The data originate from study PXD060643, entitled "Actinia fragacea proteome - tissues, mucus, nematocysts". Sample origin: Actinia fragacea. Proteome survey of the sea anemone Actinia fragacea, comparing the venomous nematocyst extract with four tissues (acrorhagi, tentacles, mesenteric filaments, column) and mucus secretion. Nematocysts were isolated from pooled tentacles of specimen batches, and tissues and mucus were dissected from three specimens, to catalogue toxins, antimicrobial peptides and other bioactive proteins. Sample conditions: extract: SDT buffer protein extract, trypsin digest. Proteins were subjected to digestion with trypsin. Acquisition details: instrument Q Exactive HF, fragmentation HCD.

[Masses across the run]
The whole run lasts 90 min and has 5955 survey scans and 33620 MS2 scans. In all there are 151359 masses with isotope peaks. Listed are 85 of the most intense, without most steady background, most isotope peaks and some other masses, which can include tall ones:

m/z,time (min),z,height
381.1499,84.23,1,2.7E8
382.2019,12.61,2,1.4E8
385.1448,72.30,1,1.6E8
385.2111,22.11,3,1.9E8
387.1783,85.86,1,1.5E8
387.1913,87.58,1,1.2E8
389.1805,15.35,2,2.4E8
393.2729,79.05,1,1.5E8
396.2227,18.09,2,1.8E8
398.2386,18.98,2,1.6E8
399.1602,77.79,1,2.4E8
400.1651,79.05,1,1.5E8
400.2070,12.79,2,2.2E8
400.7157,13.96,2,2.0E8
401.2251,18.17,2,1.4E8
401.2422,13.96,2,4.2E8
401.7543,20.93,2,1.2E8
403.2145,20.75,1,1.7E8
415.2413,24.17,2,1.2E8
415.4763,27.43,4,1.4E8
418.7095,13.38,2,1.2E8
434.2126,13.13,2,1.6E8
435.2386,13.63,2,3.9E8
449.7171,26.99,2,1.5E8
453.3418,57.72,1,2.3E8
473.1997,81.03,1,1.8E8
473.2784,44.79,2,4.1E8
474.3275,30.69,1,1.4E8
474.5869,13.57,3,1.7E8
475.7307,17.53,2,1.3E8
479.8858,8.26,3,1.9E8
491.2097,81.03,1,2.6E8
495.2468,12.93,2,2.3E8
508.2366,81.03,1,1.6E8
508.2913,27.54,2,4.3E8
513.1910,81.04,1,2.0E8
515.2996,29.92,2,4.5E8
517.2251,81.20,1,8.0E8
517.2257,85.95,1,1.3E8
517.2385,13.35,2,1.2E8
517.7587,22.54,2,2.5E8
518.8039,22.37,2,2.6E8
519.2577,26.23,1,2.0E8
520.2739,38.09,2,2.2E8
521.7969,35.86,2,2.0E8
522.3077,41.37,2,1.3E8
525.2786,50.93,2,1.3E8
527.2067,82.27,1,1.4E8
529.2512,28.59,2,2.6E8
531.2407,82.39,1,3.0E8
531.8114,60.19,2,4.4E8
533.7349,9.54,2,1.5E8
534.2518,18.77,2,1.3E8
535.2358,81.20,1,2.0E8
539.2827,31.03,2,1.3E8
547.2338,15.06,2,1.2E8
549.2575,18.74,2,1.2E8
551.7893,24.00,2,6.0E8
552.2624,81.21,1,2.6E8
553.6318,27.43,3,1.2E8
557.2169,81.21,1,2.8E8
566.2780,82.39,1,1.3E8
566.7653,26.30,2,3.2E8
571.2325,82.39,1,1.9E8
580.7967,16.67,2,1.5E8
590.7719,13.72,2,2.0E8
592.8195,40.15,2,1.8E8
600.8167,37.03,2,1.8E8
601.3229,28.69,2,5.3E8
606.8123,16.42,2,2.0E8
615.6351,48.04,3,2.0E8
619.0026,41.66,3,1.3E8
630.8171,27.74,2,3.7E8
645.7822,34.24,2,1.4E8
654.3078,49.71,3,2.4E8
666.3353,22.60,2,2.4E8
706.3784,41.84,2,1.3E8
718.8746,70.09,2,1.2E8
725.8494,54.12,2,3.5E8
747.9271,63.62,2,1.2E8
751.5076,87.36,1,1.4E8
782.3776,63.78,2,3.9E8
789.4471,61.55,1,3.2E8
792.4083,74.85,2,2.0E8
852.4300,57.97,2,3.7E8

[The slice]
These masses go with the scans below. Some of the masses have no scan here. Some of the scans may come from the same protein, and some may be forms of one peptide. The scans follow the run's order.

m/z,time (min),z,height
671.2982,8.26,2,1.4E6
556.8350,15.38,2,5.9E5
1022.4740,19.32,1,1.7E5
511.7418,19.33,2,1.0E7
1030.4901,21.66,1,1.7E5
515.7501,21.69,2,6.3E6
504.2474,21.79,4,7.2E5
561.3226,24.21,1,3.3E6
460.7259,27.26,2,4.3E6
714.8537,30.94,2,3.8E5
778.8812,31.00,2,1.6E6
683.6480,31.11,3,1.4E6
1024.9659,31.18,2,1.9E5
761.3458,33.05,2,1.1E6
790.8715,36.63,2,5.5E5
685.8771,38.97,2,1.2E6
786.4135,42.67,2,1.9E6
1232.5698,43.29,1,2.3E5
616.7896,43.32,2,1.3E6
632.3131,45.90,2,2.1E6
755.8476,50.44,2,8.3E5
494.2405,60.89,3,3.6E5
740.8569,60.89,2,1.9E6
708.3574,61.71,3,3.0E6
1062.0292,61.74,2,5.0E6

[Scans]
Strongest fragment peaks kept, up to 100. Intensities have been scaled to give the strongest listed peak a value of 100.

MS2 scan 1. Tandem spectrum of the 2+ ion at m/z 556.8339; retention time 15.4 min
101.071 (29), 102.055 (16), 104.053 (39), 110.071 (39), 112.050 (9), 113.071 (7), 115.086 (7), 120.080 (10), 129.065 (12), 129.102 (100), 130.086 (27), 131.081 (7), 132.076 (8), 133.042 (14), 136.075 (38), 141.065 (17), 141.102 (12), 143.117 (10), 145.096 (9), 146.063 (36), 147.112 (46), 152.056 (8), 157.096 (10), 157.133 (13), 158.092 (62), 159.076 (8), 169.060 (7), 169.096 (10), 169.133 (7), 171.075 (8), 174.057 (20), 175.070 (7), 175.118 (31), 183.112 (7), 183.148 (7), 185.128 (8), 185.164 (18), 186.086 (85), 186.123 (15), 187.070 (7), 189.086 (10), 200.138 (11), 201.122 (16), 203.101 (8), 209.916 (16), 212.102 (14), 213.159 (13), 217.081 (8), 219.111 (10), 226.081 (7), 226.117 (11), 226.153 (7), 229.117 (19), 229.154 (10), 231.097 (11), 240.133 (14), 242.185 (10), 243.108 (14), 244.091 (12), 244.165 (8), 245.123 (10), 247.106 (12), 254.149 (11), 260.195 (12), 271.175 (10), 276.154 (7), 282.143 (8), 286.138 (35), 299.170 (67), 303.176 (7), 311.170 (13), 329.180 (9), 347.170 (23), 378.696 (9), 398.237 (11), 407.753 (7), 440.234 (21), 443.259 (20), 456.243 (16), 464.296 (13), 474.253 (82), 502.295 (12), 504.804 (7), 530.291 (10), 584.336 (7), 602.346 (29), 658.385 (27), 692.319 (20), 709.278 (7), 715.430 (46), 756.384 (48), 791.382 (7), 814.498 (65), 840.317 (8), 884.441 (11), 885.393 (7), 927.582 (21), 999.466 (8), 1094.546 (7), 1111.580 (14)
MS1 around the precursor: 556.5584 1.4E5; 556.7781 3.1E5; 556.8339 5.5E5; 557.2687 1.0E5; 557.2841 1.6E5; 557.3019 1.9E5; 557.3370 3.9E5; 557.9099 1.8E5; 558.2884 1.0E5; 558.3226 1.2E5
Annotation: 147.112 y1 +K, 276.154 y2 +E, 474.253 y4 +PT, 602.346 y5 +K, 715.430 y6 +I, 814.498 y7 +V, 407.753 y7^2, 927.582 y8 +I, 464.296 y8^2, 186.086 b2 +NA, 299.170 b3 +I, 398.237 b4 +V, 129.102 y1-18, 130.086 y1-17, 456.243 y4-18, 584.336 y5-18, 169.060 b2-17, 282.143 b3-17, 158.092 a2, 271.175 a3, 102.055 imm E
ID: NAIVIKPTEK (confidence 0.99)
Protein: Ornithine aminotransferase (LOC116303457, A0A6P8IRH7, Actinia tenebrosa)

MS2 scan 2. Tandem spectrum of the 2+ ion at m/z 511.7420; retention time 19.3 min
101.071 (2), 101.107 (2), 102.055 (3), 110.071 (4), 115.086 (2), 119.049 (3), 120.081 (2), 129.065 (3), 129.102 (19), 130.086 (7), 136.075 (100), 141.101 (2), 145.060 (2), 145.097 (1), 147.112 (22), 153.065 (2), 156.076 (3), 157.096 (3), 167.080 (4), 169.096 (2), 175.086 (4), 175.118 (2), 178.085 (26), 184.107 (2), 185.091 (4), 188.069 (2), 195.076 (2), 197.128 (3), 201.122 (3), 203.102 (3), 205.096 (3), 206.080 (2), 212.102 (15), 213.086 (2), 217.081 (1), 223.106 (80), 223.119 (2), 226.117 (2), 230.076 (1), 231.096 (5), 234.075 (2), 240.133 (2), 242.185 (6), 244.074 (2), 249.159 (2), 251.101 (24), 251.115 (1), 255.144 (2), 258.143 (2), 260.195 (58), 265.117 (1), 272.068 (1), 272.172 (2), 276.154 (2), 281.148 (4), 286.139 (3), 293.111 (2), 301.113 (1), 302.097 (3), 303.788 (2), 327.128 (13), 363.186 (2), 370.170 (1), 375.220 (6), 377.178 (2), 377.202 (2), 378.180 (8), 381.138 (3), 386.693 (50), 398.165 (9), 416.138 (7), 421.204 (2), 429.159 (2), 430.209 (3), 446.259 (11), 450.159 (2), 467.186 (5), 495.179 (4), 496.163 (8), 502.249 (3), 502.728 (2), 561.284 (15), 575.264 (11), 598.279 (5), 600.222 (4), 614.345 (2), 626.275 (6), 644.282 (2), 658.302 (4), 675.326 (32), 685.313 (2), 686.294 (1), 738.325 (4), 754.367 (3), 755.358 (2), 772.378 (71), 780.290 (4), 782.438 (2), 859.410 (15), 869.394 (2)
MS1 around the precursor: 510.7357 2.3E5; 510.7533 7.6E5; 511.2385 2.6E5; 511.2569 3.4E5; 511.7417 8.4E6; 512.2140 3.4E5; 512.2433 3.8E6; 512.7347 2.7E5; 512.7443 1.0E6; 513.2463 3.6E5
Annotation: 147.112 y1 +K, 260.195 y2 +L, 375.220 y3 +D, 446.259 y4 +A, 561.284 y5 +D, 281.148 y5^2, 675.326 y6 +N, 772.378 y7 +P, 386.693 y7^2, 859.410 y8 +S, 430.209 y8^2, 251.101 b2 +YS, 129.102 y1-18, 130.086 y1-17, 242.185 y2-18, 658.302 y6-17, 754.367 y7-18, 755.358 y7-17, 378.180 y7-17^2, 421.204 y8-18^2, 223.106 a2, 157.096 SP-28 internal, 167.080 SP-18 internal, 184.107 PN-28 internal, 185.091 SP internal, 212.102 PN internal, 230.076 ND internal, 301.113 NDA internal, 302.097 DAD internal, 327.128 PND internal, 398.165 PNDA internal, 416.138 NDAD internal, 626.275 PNDADL internal, 101.107 imm K, 136.075 imm Y
ID: YSPNDADLK (confidence 0.99)
Protein: 50 kDa hatching enzyme-like (LOC116289245, A0A6P8H6G9, Actinia tenebrosa)

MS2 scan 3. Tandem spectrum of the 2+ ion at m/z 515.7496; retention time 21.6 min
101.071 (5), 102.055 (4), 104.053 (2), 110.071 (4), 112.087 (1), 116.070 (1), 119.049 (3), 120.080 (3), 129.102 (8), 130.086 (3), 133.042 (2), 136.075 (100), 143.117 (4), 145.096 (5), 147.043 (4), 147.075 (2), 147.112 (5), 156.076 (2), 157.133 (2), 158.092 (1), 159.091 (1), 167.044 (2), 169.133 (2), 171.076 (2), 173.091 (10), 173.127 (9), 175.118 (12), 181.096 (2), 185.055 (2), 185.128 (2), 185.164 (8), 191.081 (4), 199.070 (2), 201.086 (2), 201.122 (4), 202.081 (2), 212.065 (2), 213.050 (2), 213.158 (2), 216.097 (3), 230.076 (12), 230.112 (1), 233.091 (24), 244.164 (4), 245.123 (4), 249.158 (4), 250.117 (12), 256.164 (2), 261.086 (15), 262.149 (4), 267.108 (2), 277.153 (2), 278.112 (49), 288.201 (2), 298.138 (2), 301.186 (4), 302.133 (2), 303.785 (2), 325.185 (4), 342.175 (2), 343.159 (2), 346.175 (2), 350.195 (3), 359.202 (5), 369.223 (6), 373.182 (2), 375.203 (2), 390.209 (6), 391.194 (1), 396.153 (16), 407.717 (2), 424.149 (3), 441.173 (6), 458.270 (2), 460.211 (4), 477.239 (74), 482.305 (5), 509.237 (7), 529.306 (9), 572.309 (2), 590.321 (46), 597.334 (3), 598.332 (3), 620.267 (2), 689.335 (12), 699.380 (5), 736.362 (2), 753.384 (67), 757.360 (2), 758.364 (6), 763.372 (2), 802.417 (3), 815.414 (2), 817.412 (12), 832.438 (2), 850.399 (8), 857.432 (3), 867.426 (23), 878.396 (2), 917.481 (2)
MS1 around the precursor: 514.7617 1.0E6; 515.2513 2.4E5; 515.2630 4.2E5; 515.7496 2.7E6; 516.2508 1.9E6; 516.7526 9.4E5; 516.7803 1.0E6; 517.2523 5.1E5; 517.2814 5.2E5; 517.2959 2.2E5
Annotation: 175.118 y1 +R, 262.149 y2 +S, 390.209 y3 +Q, 477.239 y4 +S, 590.321 y5 +L, 753.384 y6 +Y, 867.426 y7 +N, 278.112 b2 +YN, 441.173 b3 +Y, 158.092 y1-17, 245.123 y2-17, 373.182 y3-17, 460.211 y4-17, 572.309 y5-18, 736.362 y6-17, 850.399 y7-17, 261.086 b2-17, 424.149 b3-17, 250.117 a2, 173.127 LS-28 internal, 201.122 LS internal, 216.097 SQ internal, 249.158 YL-28 internal, 277.153 YL internal, 391.194 NYL internal, 101.071 imm Q, 112.087 imm R-17, 136.075 imm Y
ID: YNYLSQSR (confidence 0.99)
Protein: 50 kDa hatching enzyme-like (LOC116289245, A0A6P8H6G9, Actinia tenebrosa)

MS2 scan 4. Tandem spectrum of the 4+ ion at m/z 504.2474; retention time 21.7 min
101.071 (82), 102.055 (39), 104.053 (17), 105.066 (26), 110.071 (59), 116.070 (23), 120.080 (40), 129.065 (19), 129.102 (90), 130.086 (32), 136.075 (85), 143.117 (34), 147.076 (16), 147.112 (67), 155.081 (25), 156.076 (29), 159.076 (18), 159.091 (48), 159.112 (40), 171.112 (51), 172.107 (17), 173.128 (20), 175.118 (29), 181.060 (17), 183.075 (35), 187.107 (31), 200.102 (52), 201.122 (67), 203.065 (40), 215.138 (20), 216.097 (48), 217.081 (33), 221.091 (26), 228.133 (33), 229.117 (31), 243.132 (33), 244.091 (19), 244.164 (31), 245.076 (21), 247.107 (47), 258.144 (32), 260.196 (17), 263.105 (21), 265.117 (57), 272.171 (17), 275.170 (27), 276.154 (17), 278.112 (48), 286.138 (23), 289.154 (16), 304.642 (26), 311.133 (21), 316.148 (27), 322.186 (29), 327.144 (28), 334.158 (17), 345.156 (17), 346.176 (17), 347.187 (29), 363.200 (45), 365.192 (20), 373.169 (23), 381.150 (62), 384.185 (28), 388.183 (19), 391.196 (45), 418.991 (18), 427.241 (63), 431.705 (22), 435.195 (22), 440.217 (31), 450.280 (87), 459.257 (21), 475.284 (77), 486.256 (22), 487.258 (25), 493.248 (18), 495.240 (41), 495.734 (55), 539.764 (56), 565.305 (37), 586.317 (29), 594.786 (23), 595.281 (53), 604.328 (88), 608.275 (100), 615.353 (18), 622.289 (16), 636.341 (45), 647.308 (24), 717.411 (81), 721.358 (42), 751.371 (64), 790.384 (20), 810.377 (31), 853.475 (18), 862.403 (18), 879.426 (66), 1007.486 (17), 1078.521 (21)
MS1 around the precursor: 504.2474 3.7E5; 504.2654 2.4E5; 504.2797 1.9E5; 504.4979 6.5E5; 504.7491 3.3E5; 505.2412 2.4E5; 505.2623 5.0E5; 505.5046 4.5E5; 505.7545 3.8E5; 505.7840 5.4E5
Annotation: 147.112 y1 +K, 450.280 y3 +FR, 565.305 y4 +D, 636.341 y5 +A, 751.371 y6 +D, 879.426 y7 +Q, 440.217 y7^2, 1078.521 y9 +AQ, 539.764 y9^2, 647.308 y11^2 +SQ, 228.133 b2 +VQ, 365.192 b3 +H, 493.248 b5 +GA, 608.275 b6 +D, 304.642 b6^2, 721.358 b7 +L, 1007.486 b10 +SQA, 129.102 y1-18, 130.086 y1-17, 862.403 y7-17, 431.705 y7-17^2, 594.786 y10-18^2, 595.281 y10-17^2, 790.384 b8-18, 495.240 b10-18^2, 495.734 b10-17^2, 244.091 GAD internal, 316.148 DLS internal, 381.150 HGAD internal, 101.071 imm Q, 110.071 imm H, 120.080 imm F
ID: VQHGADLSQAQQDADFRK (confidence 0.99)
Protein: 50 kDa hatching enzyme-like (LOC116289245, A0A6P8H6G9, Actinia tenebrosa)

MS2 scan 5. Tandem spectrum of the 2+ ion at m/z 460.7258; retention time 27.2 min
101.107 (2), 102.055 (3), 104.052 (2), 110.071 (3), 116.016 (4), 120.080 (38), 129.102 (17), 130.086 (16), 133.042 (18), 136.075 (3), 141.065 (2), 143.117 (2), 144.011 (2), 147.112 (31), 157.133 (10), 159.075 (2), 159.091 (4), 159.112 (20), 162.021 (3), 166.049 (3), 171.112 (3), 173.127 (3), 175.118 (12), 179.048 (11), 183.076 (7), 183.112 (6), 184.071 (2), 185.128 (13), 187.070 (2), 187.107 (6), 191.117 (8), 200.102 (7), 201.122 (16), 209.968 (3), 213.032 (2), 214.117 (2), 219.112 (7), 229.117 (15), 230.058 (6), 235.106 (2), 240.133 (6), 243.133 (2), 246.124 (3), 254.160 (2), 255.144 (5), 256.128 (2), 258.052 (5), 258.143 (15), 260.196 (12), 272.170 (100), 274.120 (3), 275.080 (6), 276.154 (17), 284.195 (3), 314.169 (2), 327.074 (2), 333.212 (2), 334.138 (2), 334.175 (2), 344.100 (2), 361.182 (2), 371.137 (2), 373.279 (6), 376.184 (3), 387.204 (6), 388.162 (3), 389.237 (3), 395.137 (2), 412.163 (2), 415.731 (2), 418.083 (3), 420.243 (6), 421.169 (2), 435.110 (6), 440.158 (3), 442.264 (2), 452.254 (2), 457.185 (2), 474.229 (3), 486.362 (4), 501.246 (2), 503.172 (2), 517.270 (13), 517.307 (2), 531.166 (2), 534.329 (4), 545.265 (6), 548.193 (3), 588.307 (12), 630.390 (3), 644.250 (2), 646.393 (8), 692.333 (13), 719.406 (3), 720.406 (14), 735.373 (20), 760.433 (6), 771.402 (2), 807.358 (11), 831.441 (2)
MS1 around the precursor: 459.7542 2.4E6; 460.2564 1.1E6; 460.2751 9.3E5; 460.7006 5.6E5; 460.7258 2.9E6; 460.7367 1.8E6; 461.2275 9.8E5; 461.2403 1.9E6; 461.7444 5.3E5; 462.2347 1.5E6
Annotation: 175.118 y1 +R, 272.170 y2 +P, 474.229 y4 +SD, 545.265 y5 +A, 692.333 y6 +F, 807.358 y7 +D, 229.117 b2 +ID, 376.184 b3 +F, 254.160 y2-18, 255.144 y2-17, 201.122 a2, 334.138 DFA internal, 421.169 DFAS internal, 120.080 imm F
ID: IDFASDPR (confidence 0.99)
Protein: Fasciclin-2-like isoform X1 (LOC116302270, A0A6P8ILU3, Actinia tenebrosa)

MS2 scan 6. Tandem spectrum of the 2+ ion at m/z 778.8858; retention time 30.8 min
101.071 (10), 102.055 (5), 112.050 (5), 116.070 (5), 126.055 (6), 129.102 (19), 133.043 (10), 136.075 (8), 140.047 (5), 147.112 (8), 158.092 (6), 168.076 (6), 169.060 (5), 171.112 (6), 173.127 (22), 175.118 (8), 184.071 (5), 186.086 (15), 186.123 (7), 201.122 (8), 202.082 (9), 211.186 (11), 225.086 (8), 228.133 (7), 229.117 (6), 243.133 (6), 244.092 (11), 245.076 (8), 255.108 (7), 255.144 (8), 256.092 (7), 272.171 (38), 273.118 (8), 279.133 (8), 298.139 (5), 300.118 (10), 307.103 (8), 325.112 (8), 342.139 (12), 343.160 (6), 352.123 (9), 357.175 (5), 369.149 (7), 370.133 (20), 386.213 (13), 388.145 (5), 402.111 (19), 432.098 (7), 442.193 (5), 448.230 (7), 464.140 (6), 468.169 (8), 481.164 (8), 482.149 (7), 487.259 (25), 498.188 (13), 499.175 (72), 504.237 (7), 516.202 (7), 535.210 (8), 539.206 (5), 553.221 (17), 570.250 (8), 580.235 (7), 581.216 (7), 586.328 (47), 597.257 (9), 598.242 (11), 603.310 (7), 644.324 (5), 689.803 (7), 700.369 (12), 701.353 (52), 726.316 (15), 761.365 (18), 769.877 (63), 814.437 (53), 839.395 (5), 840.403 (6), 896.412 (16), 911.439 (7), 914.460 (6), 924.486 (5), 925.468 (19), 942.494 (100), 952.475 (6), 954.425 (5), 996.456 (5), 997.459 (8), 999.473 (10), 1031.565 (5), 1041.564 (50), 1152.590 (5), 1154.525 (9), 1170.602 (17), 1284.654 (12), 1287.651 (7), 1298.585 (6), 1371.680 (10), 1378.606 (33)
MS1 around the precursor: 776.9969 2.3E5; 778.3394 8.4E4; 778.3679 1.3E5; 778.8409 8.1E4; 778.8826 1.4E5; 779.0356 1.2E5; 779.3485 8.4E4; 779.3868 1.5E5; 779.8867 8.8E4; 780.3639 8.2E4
Annotation: 175.118 y1 +R, 272.171 y2 +P, 386.213 y3 +N, 487.259 y4 +T, 586.328 y5 +V, 701.353 y6 +D, 814.437 y7 +L, 942.494 y8 +Q, 1041.564 y9 +V, 1170.602 y10 +E, 1284.654 y11 +N, 1371.680 y12 +S, 186.086 b2 +QG, 273.118 b3 +S, 516.202 b5 +NE, 255.144 y2-17, 924.486 y8-18, 925.468 y8-17, 1152.590 y10-18, 168.076 b2-18, 169.060 b2-17, 255.108 b3-18, 256.092 b3-17, 369.149 b4-18, 370.133 b4-17, 498.188 b5-18, 499.175 b5-17, 597.257 b6-18, 598.242 b6-17, 1154.525 b11-17, 101.071 a1, 158.092 a2, 769.877 precursor-18^2, 173.127 VT-28 internal, 184.071 SN-18 internal, 201.122 VT internal, 202.082 SN internal, 228.133 VQ internal, 229.117 EV internal, 244.092 NE internal, 343.160 NEV internal, 357.175 EVQ internal, 388.145 GSNE internal, 102.055 imm E
ID: QGSNEVQLDVTNPR (confidence 0.99)
Protein: Fasciclin-2-like isoform X1 (LOC116302270, A0A6P8ILU3, Actinia tenebrosa)

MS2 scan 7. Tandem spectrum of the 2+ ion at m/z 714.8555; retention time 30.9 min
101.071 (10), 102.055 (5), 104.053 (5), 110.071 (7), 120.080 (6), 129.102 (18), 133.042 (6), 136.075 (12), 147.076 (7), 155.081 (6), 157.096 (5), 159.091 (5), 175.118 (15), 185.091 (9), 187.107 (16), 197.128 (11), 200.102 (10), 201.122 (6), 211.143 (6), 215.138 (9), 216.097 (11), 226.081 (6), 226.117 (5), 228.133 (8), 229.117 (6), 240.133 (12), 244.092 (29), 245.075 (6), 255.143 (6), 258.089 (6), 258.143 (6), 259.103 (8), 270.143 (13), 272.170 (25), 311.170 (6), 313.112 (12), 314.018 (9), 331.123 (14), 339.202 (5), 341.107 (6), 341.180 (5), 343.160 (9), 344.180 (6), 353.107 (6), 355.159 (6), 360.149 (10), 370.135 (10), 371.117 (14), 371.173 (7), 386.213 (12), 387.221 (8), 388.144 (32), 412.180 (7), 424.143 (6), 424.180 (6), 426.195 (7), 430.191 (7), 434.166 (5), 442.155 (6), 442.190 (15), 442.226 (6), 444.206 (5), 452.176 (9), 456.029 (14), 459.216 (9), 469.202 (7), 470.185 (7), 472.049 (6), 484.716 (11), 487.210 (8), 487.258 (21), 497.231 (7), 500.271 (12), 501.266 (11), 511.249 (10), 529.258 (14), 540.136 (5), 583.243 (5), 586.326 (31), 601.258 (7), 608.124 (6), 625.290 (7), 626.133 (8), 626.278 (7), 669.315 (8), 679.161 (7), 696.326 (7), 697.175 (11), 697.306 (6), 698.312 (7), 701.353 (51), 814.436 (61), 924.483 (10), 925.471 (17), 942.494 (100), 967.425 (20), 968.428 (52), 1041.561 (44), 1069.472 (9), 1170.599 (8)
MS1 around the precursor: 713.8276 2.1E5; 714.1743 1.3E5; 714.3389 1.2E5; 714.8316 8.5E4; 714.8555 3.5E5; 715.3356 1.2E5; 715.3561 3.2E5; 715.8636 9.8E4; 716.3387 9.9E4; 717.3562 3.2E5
Compared with scan 6, this peptide measures about 128.06 Da lighter. The peaks in common include scan 6's y3, y4, y5, y6, y7, y8, y9 and y10. Moved by the same mass: that scan's b5 to 388.144 (b4 here).
Annotation: 175.118 y1 +R, 272.170 y2 +P, 386.213 y3 +N, 487.258 y4 +T, 586.326 y5 +V, 701.353 y6 +D, 814.436 y7 +L, 942.494 y8 +Q, 1041.561 y9 +V, 1170.599 y10 +E, 259.103 b3 +GSN, 388.144 b4 +E, 487.210 b5 +V, 255.143 y2-17, 924.483 y8-18, 925.471 y8-17, 370.135 b4-18, 371.117 b4-17, 469.202 b5-18, 470.185 b5-17, 360.149 a4, 459.216 a5, 201.122 VT internal, 216.097 TN internal, 226.081 NE-18 internal, 228.133 VQ internal, 229.117 EV internal, 244.092 NE internal, 313.112 SNE-18 internal, 331.123 SNE internal, 343.160 NEV internal, 430.191 SNEV internal, 101.071 imm Q, 102.055 imm E
ID: GSNEVQLDVTNPR (confidence 0.99)
Protein: Fasciclin-2-like isoform X1 (LOC116302270, A0A6P8ILU3, Actinia tenebrosa)

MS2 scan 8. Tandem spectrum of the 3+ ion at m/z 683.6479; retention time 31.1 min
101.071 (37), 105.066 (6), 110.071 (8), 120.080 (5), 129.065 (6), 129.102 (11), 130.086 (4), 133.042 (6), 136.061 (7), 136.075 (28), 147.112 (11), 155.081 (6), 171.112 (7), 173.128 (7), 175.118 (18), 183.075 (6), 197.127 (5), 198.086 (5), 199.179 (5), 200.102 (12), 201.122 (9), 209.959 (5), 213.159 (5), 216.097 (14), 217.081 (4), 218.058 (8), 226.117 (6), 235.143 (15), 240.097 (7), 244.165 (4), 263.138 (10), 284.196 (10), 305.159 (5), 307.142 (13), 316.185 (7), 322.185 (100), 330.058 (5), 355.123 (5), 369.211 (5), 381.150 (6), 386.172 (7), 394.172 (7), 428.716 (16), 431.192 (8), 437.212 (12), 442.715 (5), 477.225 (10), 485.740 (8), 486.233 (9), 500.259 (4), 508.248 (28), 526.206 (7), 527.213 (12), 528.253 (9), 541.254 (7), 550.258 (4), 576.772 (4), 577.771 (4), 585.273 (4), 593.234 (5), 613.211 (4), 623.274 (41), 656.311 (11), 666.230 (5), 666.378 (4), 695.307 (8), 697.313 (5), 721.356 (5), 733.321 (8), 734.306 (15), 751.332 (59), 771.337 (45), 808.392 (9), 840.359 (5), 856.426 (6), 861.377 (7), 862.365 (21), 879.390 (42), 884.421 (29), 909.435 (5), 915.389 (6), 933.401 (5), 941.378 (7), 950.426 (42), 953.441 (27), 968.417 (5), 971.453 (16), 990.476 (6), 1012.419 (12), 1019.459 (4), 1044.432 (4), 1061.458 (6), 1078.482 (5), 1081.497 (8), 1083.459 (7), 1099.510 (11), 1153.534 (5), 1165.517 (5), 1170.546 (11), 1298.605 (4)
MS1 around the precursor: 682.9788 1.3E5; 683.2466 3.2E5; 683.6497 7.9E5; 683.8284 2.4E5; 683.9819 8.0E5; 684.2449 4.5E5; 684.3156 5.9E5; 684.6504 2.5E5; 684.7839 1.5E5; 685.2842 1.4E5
Annotation: 175.118 y1 +R, 322.185 y2 +F, 437.212 y3 +D, 508.248 y4 +A, 623.274 y5 +D, 751.332 y6 +Q, 879.390 y7 +Q, 950.426 y8 +A, 1078.482 y9 +Q, 1165.517 y10 +S, 697.313 y12^2 +DL, 263.138 b2 +YV, 528.253 b4 +QH, 585.273 b5 +G, 656.311 b6 +A, 771.337 b7 +D, 386.172 b7^2, 884.421 b8 +L, 442.715 b8^2, 971.453 b9 +S, 486.233 b9^2, 1099.510 b10 +Q, 550.258 b10^2, 1170.546 b11 +A, 1298.605 b12 +Q, 305.159 y2-17, 733.321 y6-18, 734.306 y6-17, 861.377 y7-18, 862.365 y7-17, 431.192 y7-18^2, 933.401 y8-17, 1061.458 y9-17, 953.441 b9-18, 477.225 b9-18^2, 1081.497 b10-18, 541.254 b10-18^2, 576.772 b11-18^2, 235.143 a2, 500.259 a4, 856.426 a8, 129.065 GA internal, 173.128 LS-28 internal, 198.086 SQ-18 internal, 200.102 QA internal, 201.122 LS internal, 216.097 SQ internal, 381.150 HGAD internal, 101.071 imm Q, 110.071 imm H, 120.080 imm F, 136.075 imm Y
ID: YVQHGADLSQAQQDADFR (confidence 0.99)
Protein: 50 kDa hatching enzyme-like (LOC116289245, A0A6P8H6G9, Actinia tenebrosa)

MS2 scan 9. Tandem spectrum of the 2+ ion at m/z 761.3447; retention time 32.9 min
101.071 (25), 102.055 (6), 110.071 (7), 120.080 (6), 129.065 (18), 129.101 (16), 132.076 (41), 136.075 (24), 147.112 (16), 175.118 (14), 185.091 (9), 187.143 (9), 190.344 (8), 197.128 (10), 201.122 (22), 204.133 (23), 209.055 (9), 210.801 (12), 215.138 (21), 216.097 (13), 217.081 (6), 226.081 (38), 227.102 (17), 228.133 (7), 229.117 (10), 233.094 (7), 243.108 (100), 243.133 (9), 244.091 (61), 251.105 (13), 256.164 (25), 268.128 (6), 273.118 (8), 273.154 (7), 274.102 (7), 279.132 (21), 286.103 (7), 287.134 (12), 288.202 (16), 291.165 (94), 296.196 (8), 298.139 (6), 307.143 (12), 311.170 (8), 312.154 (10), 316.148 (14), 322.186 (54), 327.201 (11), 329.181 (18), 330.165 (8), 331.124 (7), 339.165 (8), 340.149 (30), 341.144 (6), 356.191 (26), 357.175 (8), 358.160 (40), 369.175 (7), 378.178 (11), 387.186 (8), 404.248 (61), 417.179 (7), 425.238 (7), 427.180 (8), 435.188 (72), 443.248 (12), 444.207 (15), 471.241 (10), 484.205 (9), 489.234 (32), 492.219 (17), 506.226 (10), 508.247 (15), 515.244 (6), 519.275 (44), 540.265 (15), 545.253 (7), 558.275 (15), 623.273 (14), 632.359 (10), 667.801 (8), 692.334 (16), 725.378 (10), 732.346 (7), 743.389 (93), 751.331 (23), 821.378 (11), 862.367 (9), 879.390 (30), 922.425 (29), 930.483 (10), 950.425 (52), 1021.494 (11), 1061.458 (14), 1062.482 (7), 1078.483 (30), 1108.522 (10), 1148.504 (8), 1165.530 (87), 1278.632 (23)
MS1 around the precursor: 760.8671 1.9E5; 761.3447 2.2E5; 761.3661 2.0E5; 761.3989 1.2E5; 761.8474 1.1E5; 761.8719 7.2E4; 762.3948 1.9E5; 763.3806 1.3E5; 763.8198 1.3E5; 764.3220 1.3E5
Relative to scan 8, the neutral mass is about 527.25 Da lighter. Shared peaks include that scan's y1, y2, y4, y5, y6, y7, y8 and y9. Moved by the same mass: that scan's b6 to 129.065 (b2 here), b7 to 244.091 (b3 here), b8 to 357.175 (b4 here), b9 to 444.207 (b5 here).
Annotation: 175.118 y1 +R, 322.186 y2 +F, 508.247 y4 +AD, 623.273 y5 +D, 751.331 y6 +Q, 879.390 y7 +Q, 950.425 y8 +A, 1078.483 y9 +Q, 129.065 b2 +GA, 244.091 b3 +D, 357.175 b4 +L, 444.207 b5 +S, 862.367 y7-17, 1061.458 y9-17, 226.081 b3-18, 339.165 b4-18, 101.071 a2, 216.097 a3, 329.181 a4, 287.134 SQA internal, 298.139 DLS-18 internal, 316.148 DLS internal, 387.186 ADLS internal, 120.080 imm F
ID: GADLSQAQQDADFR (confidence 0.99)
Protein: 50 kDa hatching enzyme-like (LOC116289245, A0A6P8H6G9, Actinia tenebrosa)

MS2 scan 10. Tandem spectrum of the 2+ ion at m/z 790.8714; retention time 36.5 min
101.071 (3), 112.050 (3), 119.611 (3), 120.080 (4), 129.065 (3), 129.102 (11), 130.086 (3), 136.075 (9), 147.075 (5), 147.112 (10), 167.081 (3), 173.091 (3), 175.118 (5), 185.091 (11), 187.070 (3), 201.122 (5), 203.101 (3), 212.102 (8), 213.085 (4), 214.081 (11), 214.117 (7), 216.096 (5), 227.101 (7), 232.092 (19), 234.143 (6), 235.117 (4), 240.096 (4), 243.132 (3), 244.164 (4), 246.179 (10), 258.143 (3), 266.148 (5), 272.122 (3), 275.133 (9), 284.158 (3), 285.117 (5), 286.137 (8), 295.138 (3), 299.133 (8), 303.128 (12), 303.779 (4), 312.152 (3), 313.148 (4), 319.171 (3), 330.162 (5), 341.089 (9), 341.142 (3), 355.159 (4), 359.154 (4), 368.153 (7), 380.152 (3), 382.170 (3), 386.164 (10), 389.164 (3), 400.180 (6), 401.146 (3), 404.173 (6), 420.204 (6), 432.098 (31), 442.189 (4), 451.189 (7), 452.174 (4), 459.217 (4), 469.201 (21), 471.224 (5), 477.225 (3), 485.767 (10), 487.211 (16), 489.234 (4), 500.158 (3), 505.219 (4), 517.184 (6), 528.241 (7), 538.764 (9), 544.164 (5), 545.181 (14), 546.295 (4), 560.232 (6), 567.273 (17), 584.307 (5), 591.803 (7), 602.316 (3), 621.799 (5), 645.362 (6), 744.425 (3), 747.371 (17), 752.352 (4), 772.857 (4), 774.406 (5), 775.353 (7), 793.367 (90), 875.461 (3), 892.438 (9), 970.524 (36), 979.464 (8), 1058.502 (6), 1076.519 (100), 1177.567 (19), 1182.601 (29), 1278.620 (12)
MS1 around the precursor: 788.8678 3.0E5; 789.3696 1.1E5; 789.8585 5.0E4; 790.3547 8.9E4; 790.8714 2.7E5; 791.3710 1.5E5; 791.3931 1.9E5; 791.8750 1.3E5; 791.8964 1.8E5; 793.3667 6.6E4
Annotation: 147.112 y1 +K, 234.143 y2 +S, 420.204 y4 +GE, 567.273 y5 +F, 793.367 y7 +PE, 892.438 y8 +V, 979.464 y9 +S, 1076.519 y10 +P, 538.764 y10^2, 1177.567 y11 +T, 1278.620 y12 +T, 232.092 b3 +SSG, 303.128 b4 +A, 404.173 b5 +T, 505.219 b6 +T, 129.102 y1-18, 130.086 y1-17, 775.353 y7-18, 1058.502 y10-18, 214.081 b3-18, 285.117 b4-18, 386.164 b5-18, 487.211 b6-18, 147.075 a2, 275.133 a4, 477.225 a6, 101.071 GA-28 internal, 129.065 GA internal, 167.081 PS-18 internal, 173.091 AT internal, 185.091 PS internal, 187.070 GE internal, 203.101 TT internal, 216.096 SGA internal, 227.101 PE internal, 266.148 PSV-18 internal, 284.158 PSV internal, 286.137 TPS internal, 560.232 PEFGE internal, 120.080 imm F
ID: SSGATTPSVPEFGESK (confidence 0.99)
Protein: Protein transport protein Sec31A (LOC116289901, A0A6P8HC51, Actinia tenebrosa)

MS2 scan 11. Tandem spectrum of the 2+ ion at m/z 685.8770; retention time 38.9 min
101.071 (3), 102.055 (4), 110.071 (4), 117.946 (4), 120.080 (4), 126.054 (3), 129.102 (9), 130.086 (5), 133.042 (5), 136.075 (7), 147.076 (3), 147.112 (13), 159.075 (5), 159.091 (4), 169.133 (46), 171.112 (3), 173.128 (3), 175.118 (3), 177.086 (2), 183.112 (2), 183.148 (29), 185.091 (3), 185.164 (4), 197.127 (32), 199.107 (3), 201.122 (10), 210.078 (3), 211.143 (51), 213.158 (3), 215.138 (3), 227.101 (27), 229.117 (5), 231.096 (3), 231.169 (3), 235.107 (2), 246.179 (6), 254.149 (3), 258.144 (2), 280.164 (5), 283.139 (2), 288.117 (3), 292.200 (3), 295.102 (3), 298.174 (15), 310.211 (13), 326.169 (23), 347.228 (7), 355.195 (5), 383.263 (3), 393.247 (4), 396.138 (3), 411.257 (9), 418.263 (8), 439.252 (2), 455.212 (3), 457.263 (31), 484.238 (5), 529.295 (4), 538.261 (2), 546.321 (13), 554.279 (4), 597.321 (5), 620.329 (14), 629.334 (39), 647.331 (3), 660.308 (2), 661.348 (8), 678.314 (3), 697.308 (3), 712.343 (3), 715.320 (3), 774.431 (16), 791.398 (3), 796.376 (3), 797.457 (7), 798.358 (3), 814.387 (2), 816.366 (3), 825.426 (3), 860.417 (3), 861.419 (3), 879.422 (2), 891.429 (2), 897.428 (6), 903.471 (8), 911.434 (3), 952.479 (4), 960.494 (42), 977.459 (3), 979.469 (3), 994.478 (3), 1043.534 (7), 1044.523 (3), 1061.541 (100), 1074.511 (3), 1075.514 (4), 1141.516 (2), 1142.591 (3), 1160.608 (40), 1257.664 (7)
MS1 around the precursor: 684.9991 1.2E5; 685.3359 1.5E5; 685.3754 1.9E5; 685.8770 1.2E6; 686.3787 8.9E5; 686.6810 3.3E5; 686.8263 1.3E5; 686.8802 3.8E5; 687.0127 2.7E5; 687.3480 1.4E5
Annotation: 147.112 y1 +K, 246.179 y2 +V, 347.228 y3 +T, 418.263 y4 +A, 546.321 y5 +Q, 661.348 y6 +D, 774.431 y7 +L, 903.471 y8 +E, 960.494 y9 +G, 1061.541 y10 +T, 1160.608 y11 +V, 1257.664 y12 +P, 629.334 y12^2, 211.143 b2 +LP, 310.211 b3 +V, 411.257 b4 +T, 597.321 b6 +GE, 825.426 b8 +LD, 129.102 y1-18, 130.086 y1-17, 529.295 y5-17, 1043.534 y10-18, 1044.523 y10-17, 1142.591 y11-18, 620.329 y12-18^2, 292.200 b3-18, 393.247 b4-18, 183.148 a2, 383.263 a4, 159.075 TG internal, 169.133 PV-28 internal, 173.128 VT-28 internal, 183.112 VT-18 internal, 197.127 PV internal, 201.122 VT internal, 229.117 LD internal, 258.144 VTG internal, 280.164 PVT-18 internal, 288.117 TGE internal, 298.174 PVT internal, 355.195 PVTG internal, 484.238 PVTGE internal, 101.071 imm Q, 102.055 imm E
ID: LPVTGELDQATVK (confidence 0.99)
Protein: 50 kDa hatching enzyme-like (LOC116289245, A0A6P8H6G9, Actinia tenebrosa)

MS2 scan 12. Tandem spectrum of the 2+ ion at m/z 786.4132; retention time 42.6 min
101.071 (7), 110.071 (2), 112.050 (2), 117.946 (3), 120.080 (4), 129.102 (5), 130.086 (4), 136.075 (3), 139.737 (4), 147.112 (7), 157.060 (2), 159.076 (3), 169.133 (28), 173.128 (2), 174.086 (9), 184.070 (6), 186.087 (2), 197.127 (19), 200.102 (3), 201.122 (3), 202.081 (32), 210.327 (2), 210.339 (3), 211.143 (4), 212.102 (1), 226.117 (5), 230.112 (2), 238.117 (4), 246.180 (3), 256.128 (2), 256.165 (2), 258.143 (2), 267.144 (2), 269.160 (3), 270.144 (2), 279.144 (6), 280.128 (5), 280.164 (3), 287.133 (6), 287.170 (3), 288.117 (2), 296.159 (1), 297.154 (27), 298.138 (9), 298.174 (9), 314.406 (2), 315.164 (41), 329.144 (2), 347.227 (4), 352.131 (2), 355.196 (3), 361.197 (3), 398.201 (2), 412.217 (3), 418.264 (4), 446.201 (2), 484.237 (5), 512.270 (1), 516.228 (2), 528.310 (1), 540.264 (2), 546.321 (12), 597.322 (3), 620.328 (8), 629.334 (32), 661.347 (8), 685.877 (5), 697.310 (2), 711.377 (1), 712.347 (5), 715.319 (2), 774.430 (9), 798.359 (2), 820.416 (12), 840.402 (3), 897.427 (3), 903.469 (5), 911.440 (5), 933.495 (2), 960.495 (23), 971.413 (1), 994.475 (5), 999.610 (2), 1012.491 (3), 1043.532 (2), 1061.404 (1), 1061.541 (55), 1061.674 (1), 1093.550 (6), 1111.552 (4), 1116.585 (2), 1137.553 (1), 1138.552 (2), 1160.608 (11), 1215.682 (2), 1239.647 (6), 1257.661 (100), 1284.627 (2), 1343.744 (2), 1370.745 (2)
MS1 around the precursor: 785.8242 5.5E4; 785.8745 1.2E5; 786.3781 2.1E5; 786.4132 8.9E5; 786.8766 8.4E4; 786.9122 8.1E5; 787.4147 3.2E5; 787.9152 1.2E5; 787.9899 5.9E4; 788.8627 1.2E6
Against scan 11, this peptide measures about 201.07 Da heavier. Shared peaks include scan 11's y6, y7, y8, y9, y10, y11, y12 and y12^2. Moved by the same mass: that scan's b2 to 412.217 (b4 here).
Annotation: 147.112 y1 +K, 246.180 y2 +V, 347.227 y3 +T, 418.264 y4 +A, 546.321 y5 +Q, 661.347 y6 +D, 774.430 y7 +L, 903.469 y8 +E, 960.495 y9 +G, 1061.541 y10 +T, 1160.608 y11 +V, 1257.661 y12 +P, 629.334 y12^2, 1370.745 y13 +L, 685.877 y13^2, 202.081 b2 +NS, 315.164 b3 +L, 412.217 b4 +P, 129.102 y1-18, 130.086 y1-17, 528.310 y5-18, 1043.532 y10-18, 1239.647 y12-18, 620.328 y12-18^2, 184.070 b2-18, 297.154 b3-18, 298.138 b3-17, 174.086 a2, 287.170 a3, 159.076 TG internal, 169.133 PV-28 internal, 173.128 SL-28 internal, 197.127 PV internal, 200.102 QA internal, 201.122 SL internal, 211.143 LP internal, 258.143 VTG internal, 280.164 SLP-18 internal, 288.117 TGE internal, 298.174 SLP internal, 355.196 PVTG internal, 484.237 PVTGE internal, 597.322 PVTGEL internal, 101.071 imm Q
ID: NSLPVTGELDQATVK (confidence 0.99)
Protein: 50 kDa hatching enzyme-like (LOC116289245, A0A6P8H6G9, Actinia tenebrosa)

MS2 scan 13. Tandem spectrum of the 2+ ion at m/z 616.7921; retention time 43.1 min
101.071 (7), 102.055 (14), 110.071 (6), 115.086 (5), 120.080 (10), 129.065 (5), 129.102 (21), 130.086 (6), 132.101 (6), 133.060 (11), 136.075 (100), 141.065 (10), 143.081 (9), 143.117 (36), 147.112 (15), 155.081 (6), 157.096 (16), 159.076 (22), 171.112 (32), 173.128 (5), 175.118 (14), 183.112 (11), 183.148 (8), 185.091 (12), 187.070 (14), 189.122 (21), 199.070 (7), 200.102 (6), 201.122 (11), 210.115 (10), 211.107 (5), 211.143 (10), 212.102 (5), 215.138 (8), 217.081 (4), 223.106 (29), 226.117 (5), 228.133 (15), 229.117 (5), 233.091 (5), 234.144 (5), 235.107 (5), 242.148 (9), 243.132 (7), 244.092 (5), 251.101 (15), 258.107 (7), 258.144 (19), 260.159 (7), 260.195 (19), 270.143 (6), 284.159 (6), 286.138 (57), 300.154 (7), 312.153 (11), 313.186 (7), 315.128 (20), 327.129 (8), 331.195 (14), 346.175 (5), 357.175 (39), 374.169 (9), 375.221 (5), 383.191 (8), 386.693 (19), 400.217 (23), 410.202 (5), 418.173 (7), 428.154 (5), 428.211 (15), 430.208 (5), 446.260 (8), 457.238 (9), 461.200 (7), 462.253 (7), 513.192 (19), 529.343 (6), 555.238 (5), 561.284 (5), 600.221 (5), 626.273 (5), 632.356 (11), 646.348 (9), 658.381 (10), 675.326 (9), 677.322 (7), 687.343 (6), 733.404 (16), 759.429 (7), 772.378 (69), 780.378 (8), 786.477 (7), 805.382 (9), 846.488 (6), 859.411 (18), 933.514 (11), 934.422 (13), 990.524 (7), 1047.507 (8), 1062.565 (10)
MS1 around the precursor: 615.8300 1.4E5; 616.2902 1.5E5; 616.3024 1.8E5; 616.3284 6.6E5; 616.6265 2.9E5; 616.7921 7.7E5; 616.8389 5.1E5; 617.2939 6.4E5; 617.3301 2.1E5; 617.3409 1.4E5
Against scan 2, the neutral mass is about 210.10 Da heavier. Recurring here: that scan's y3, y4, y5, y6, y7, y7^2, y8 and y8^2. Shifted by that mass: scan 2's b2 to 461.200 (b4 here).
Annotation: 147.112 y1 +K, 260.195 y2 +L, 375.221 y3 +D, 446.260 y4 +A, 561.284 y5 +D, 675.326 y6 +N, 772.378 y7 +P, 386.693 y7^2, 859.411 y8 +S, 430.208 y8^2, 211.107 b2 +(-17.03)-QV, 374.169 b3 +Y, 461.200 b4 +S, 129.102 y1-18, 130.086 y1-17, 183.112 a2, 346.175 a3, 327.129 PND internal, 513.192 PNDAD internal, 626.273 PNDADL internal, 101.071 imm Q, 136.075 imm Y
ID: (-17.03)-QVYSPNDADLK (confidence 0.99)
Protein: 50 kDa hatching enzyme-like (LOC116289245, A0A6P8H6G9, Actinia tenebrosa)
Looks chimeric with: AVESLTGIDISK (2+, m/z 616.84): 171.112 b2, 234.144 y2, 300.154 b3, 462.253 y4, 632.356 y6, 733.404 y7, 846.488 y8, 933.514 y9, 1062.565 y10

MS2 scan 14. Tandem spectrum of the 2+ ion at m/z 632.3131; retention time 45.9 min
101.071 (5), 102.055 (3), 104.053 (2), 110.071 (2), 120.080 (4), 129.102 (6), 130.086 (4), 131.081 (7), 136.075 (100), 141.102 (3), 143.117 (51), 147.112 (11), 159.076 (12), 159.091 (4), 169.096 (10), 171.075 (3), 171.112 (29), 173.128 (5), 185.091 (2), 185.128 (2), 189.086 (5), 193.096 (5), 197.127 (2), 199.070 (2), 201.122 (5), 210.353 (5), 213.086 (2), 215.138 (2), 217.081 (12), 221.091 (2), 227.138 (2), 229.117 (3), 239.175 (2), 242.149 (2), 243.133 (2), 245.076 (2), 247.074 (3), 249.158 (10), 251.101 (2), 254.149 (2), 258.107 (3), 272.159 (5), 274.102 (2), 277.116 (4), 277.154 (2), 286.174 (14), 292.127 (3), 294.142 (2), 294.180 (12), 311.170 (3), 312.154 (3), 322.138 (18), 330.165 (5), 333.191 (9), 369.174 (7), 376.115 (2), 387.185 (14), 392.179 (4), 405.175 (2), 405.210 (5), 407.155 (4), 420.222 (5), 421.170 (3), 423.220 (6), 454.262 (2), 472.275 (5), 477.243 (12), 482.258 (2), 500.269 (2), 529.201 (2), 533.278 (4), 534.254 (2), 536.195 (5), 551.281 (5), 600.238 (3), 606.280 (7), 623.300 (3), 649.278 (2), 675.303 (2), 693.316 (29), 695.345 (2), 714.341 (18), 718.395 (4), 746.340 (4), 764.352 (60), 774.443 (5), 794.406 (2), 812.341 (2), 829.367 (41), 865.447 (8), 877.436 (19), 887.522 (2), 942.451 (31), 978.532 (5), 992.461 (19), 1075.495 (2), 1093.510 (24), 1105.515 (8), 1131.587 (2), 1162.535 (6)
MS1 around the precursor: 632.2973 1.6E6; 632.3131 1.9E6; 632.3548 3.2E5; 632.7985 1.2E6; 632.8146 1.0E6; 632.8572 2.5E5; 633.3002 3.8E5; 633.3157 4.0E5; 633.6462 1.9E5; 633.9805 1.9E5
Annotation: no assignments
ID: no peptide assigned
Several fragments fit a peptide of similar m/z: TGYLDYQEFK (2+, m/z 632.30): 147.112 y1, 159.076 b2, 294.180 y2, 322.138 b3, 423.220 y3, 551.281 y4, 714.341 y5, 829.367 y6, 942.451 y7, 1105.515 y8, 1162.535 y9

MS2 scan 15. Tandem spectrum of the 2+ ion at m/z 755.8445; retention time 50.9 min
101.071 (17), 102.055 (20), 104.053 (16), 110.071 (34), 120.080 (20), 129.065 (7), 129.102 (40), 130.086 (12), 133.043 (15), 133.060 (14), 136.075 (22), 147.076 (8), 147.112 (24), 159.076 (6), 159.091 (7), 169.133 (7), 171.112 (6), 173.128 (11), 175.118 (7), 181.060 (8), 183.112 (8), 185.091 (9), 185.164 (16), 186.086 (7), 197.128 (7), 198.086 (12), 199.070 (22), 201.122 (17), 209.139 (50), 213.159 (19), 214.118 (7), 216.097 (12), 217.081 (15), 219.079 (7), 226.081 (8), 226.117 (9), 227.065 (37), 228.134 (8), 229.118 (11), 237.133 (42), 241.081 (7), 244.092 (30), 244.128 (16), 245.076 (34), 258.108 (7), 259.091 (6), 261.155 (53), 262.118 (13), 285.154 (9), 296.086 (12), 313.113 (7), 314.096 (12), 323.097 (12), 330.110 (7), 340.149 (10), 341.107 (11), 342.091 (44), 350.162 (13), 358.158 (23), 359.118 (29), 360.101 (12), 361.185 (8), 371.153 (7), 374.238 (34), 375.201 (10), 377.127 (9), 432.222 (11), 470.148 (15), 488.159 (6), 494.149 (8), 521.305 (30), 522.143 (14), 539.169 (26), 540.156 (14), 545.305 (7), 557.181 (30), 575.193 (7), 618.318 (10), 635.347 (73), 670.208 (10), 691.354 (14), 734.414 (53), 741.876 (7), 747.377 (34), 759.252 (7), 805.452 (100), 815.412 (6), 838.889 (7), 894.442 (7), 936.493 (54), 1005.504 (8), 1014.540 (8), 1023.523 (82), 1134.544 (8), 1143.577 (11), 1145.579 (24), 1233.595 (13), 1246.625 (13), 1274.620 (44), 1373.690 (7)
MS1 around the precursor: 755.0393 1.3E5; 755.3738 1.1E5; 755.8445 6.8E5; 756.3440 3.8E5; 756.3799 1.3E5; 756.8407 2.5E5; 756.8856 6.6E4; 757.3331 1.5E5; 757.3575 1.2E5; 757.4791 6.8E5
Annotation: 147.112 y1 +K, 261.155 y2 +N, 374.238 y3 +L, 521.305 y4 +F, 635.347 y5 +N, 734.414 y6 +V, 805.452 y7 +A, 936.493 y8 +M, 1023.523 y9 +S, 245.076 b2 +ED, 360.101 b3 +D, 488.159 b4 +Q, 575.193 b5 +S, 129.102 y1-18, 130.086 y1-17, 244.128 y2-17, 618.318 y5-17, 1005.504 y9-18, 227.065 b2-18, 342.091 b3-18, 470.148 b4-18, 557.181 b5-18, 759.252 b7-18, 102.055 a1, 217.081 a2, 171.112 AV internal, 198.086 QS-18 internal, 214.118 VN internal, 216.097 QS internal, 219.079 SM internal, 228.134 LN internal, 244.092 DQ internal, 262.118 NF internal, 285.154 AVN internal, 359.118 DDQ internal, 361.185 VNF internal, 375.201 NFL internal, 432.222 AVNF internal, 101.071 imm Q, 104.053 imm M, 120.080 imm F
ID: EDDQSMAVNFLNK (confidence 0.99)
Protein: a variant or close relative of 50 kDa hatching enzyme-like (LOC116289245, A0A6P8H6G9, Actinia tenebrosa)

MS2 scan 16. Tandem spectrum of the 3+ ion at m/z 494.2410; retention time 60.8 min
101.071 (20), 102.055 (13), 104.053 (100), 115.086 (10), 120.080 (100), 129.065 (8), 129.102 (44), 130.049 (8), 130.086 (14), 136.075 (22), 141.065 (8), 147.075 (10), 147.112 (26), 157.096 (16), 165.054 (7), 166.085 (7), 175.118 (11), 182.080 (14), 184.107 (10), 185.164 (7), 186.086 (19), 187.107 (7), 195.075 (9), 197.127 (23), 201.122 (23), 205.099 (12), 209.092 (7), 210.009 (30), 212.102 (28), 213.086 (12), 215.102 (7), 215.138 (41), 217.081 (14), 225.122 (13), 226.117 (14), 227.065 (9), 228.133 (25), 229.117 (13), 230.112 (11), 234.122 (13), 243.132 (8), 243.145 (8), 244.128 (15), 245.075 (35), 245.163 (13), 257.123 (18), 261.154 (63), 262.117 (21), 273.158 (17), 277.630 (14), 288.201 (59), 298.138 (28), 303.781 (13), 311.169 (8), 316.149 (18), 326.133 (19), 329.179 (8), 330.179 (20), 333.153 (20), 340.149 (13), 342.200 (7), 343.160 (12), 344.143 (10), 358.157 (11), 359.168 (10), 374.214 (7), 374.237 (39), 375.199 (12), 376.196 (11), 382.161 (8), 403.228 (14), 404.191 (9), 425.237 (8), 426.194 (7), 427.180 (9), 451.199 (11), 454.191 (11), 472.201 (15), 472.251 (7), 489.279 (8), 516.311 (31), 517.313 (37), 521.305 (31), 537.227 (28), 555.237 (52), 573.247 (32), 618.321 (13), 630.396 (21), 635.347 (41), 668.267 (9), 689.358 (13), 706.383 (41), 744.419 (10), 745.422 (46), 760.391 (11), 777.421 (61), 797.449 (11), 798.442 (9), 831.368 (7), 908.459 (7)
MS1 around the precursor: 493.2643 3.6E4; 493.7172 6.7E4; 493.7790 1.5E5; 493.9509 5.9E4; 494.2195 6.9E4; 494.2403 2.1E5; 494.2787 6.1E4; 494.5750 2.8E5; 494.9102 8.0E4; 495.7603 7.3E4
Annotation: 147.112 y1 +K, 261.154 y2 +N, 374.237 y3 +L, 521.305 y4 +F, 635.347 y5 +N, 706.383 y6 +A, 777.421 y7 +A, 908.459 y8 +M, 245.075 b2 +ED, 344.143 b3 +V, 472.201 b4 +Q, 573.247 b5 +T, 129.102 y1-18, 130.086 y1-17, 243.145 y2-18, 244.128 y2-17, 618.321 y5-17, 689.358 y6-17, 760.391 y7-17, 227.065 b2-18, 326.133 b3-18, 454.191 b4-18, 555.237 b5-18, 102.055 a1, 217.081 a2, 316.149 a3, 186.086 AN internal, 187.107 DV-28 internal, 212.102 QT-18 internal, 215.102 DV internal, 228.133 VQ internal, 230.112 QT internal, 234.122 NF-28 internal, 257.123 AAN internal, 262.117 NF internal, 311.169 VQT-18 internal, 329.179 VQT internal, 333.153 ANF internal, 343.160 DVQ internal, 375.199 NFL internal, 404.191 AANF internal, 101.071 imm Q, 104.053 imm M, 120.080 imm F
ID: EDVQTMAANFLNK (confidence 0.99)
Protein: 50 kDa hatching enzyme-like (LOC116289245, A0A6P8H6G9, Actinia tenebrosa)

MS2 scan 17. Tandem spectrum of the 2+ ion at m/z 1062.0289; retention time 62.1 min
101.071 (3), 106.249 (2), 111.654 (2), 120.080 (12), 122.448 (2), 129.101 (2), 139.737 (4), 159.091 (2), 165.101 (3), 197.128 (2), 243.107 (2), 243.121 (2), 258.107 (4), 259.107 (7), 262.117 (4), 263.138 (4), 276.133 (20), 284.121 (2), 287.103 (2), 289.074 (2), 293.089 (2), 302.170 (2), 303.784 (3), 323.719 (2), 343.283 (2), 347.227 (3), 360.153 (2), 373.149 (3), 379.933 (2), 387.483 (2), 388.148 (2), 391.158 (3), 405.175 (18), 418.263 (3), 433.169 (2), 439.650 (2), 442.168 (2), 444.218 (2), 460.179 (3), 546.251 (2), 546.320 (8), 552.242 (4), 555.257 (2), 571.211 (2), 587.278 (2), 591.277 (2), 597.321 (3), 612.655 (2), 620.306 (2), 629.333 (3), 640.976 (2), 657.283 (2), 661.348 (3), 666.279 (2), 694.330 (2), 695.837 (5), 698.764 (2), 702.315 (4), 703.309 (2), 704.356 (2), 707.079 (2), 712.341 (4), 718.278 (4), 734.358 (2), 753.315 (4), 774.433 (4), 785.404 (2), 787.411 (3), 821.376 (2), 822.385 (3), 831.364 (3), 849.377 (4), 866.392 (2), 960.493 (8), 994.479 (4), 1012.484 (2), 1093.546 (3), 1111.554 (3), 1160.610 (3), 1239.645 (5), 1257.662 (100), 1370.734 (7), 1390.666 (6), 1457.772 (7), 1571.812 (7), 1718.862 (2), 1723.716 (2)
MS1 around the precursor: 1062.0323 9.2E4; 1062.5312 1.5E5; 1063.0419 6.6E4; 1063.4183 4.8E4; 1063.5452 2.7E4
Compared with scan 12, the neutral mass is about 551.23 Da heavier. The peaks in common include that scan's y5, y6, y7, y9, y11, y12, y12^2 and y13. Shifted by that mass: scan 12's b2 to 753.315 (b6 here), b3 to 866.392 (b7 here).
Annotation: 347.227 y3 +TVK, 418.263 y4 +A, 546.320 y5 +Q, 661.348 y6 +D, 774.433 y7 +L, 960.493 y9 +GE, 1160.610 y11 +VT, 1257.662 y12 +P, 629.333 y12^2, 1370.734 y13 +L, 1457.772 y14 +S, 1571.812 y15 +N, 276.133 b2 +FQ, 405.175 b3 +E, 552.242 b4 +F, 666.279 b5 +N, 753.315 b6 +S, 866.392 b7 +L, 129.101 y1-18, 1239.645 y12-18, 259.107 b2-17, 388.148 b3-17, 849.377 b7-17, 197.128 PV internal, 258.107 QE internal, 262.117 FN internal, 373.149 EFN-18 internal, 391.158 EFN internal, 597.321 PVTGEL internal, 101.071 imm Q, 120.080 imm F
ID: FQEFNSLPVTGELDQATVK (confidence 0.99)
Protein: 50 kDa hatching enzyme-like (LOC116289245, A0A6P8H6G9, Actinia tenebrosa)

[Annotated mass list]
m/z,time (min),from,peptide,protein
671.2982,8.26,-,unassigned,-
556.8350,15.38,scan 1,NAIVIKPTEK,Ornithine aminotransferase (A0A6P8IRH7)
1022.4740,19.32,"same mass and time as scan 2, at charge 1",YSPNDADLK,50 kDa hatching enzyme-like (A0A6P8H6G9)
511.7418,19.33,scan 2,YSPNDADLK,50 kDa hatching enzyme-like (A0A6P8H6G9)
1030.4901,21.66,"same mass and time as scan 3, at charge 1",YNYLSQSR,50 kDa hatching enzyme-like (A0A6P8H6G9)
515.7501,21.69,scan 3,YNYLSQSR,50 kDa hatching enzyme-like (A0A6P8H6G9)
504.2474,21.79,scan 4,VQHGADLSQAQQDADFRK,50 kDa hatching enzyme-like (A0A6P8H6G9)
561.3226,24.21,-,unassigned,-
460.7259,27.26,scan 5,IDFASDPR,Fasciclin-2-like isoform X1 (A0A6P8ILU3)
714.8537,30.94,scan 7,GSNEVQLDVTNPR,Fasciclin-2-like isoform X1 (A0A6P8ILU3)
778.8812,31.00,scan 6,QGSNEVQLDVTNPR,Fasciclin-2-like isoform X1 (A0A6P8ILU3)
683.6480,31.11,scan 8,YVQHGADLSQAQQDADFR,50 kDa hatching enzyme-like (A0A6P8H6G9)
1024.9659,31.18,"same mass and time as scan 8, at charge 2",YVQHGADLSQAQQDADFR,50 kDa hatching enzyme-like (A0A6P8H6G9)
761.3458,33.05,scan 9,GADLSQAQQDADFR,50 kDa hatching enzyme-like (A0A6P8H6G9)
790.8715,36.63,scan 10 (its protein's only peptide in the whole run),SSGATTPSVPEFGESK,Protein transport protein Sec31A (A0A6P8HC51) (rests on one peptide)
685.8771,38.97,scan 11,LPVTGELDQATVK,50 kDa hatching enzyme-like (A0A6P8H6G9)
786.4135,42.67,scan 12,NSLPVTGELDQATVK,50 kDa hatching enzyme-like (A0A6P8H6G9)
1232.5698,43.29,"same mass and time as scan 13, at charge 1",(-17.03)-QVYSPNDADLK,50 kDa hatching enzyme-like (A0A6P8H6G9)
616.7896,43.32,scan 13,(-17.03)-QVYSPNDADLK,50 kDa hatching enzyme-like (A0A6P8H6G9)
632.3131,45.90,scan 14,unassigned,-
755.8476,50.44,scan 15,EDDQSMAVNFLNK,a variant or close relative of 50 kDa hatching enzyme-like (A0A6P8H6G9)
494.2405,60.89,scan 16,EDVQTMAANFLNK,50 kDa hatching enzyme-like (A0A6P8H6G9)
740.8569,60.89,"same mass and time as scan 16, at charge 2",EDVQTMAANFLNK,50 kDa hatching enzyme-like (A0A6P8H6G9)
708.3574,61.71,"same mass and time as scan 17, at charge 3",FQEFNSLPVTGELDQATVK,50 kDa hatching enzyme-like (A0A6P8H6G9)
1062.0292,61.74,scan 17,FQEFNSLPVTGELDQATVK,50 kDa hatching enzyme-like (A0A6P8H6G9)

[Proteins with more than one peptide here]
- Scans 2, 3, 4, 8, 9, 11, 12, 13, 15, 16 and 17: 11 peptides of 50 kDa hatching enzyme-like (LOC116289245, A0A6P8H6G9, Actinia tenebrosa) or of its close relatives.
- Scans 5, 6 and 7: 3 peptides of Fasciclin-2-like isoform X1 (LOC116302270, A0A6P8ILU3, Actinia tenebrosa). These scans cover residues 163-170 and 255-268 of its 831 residues.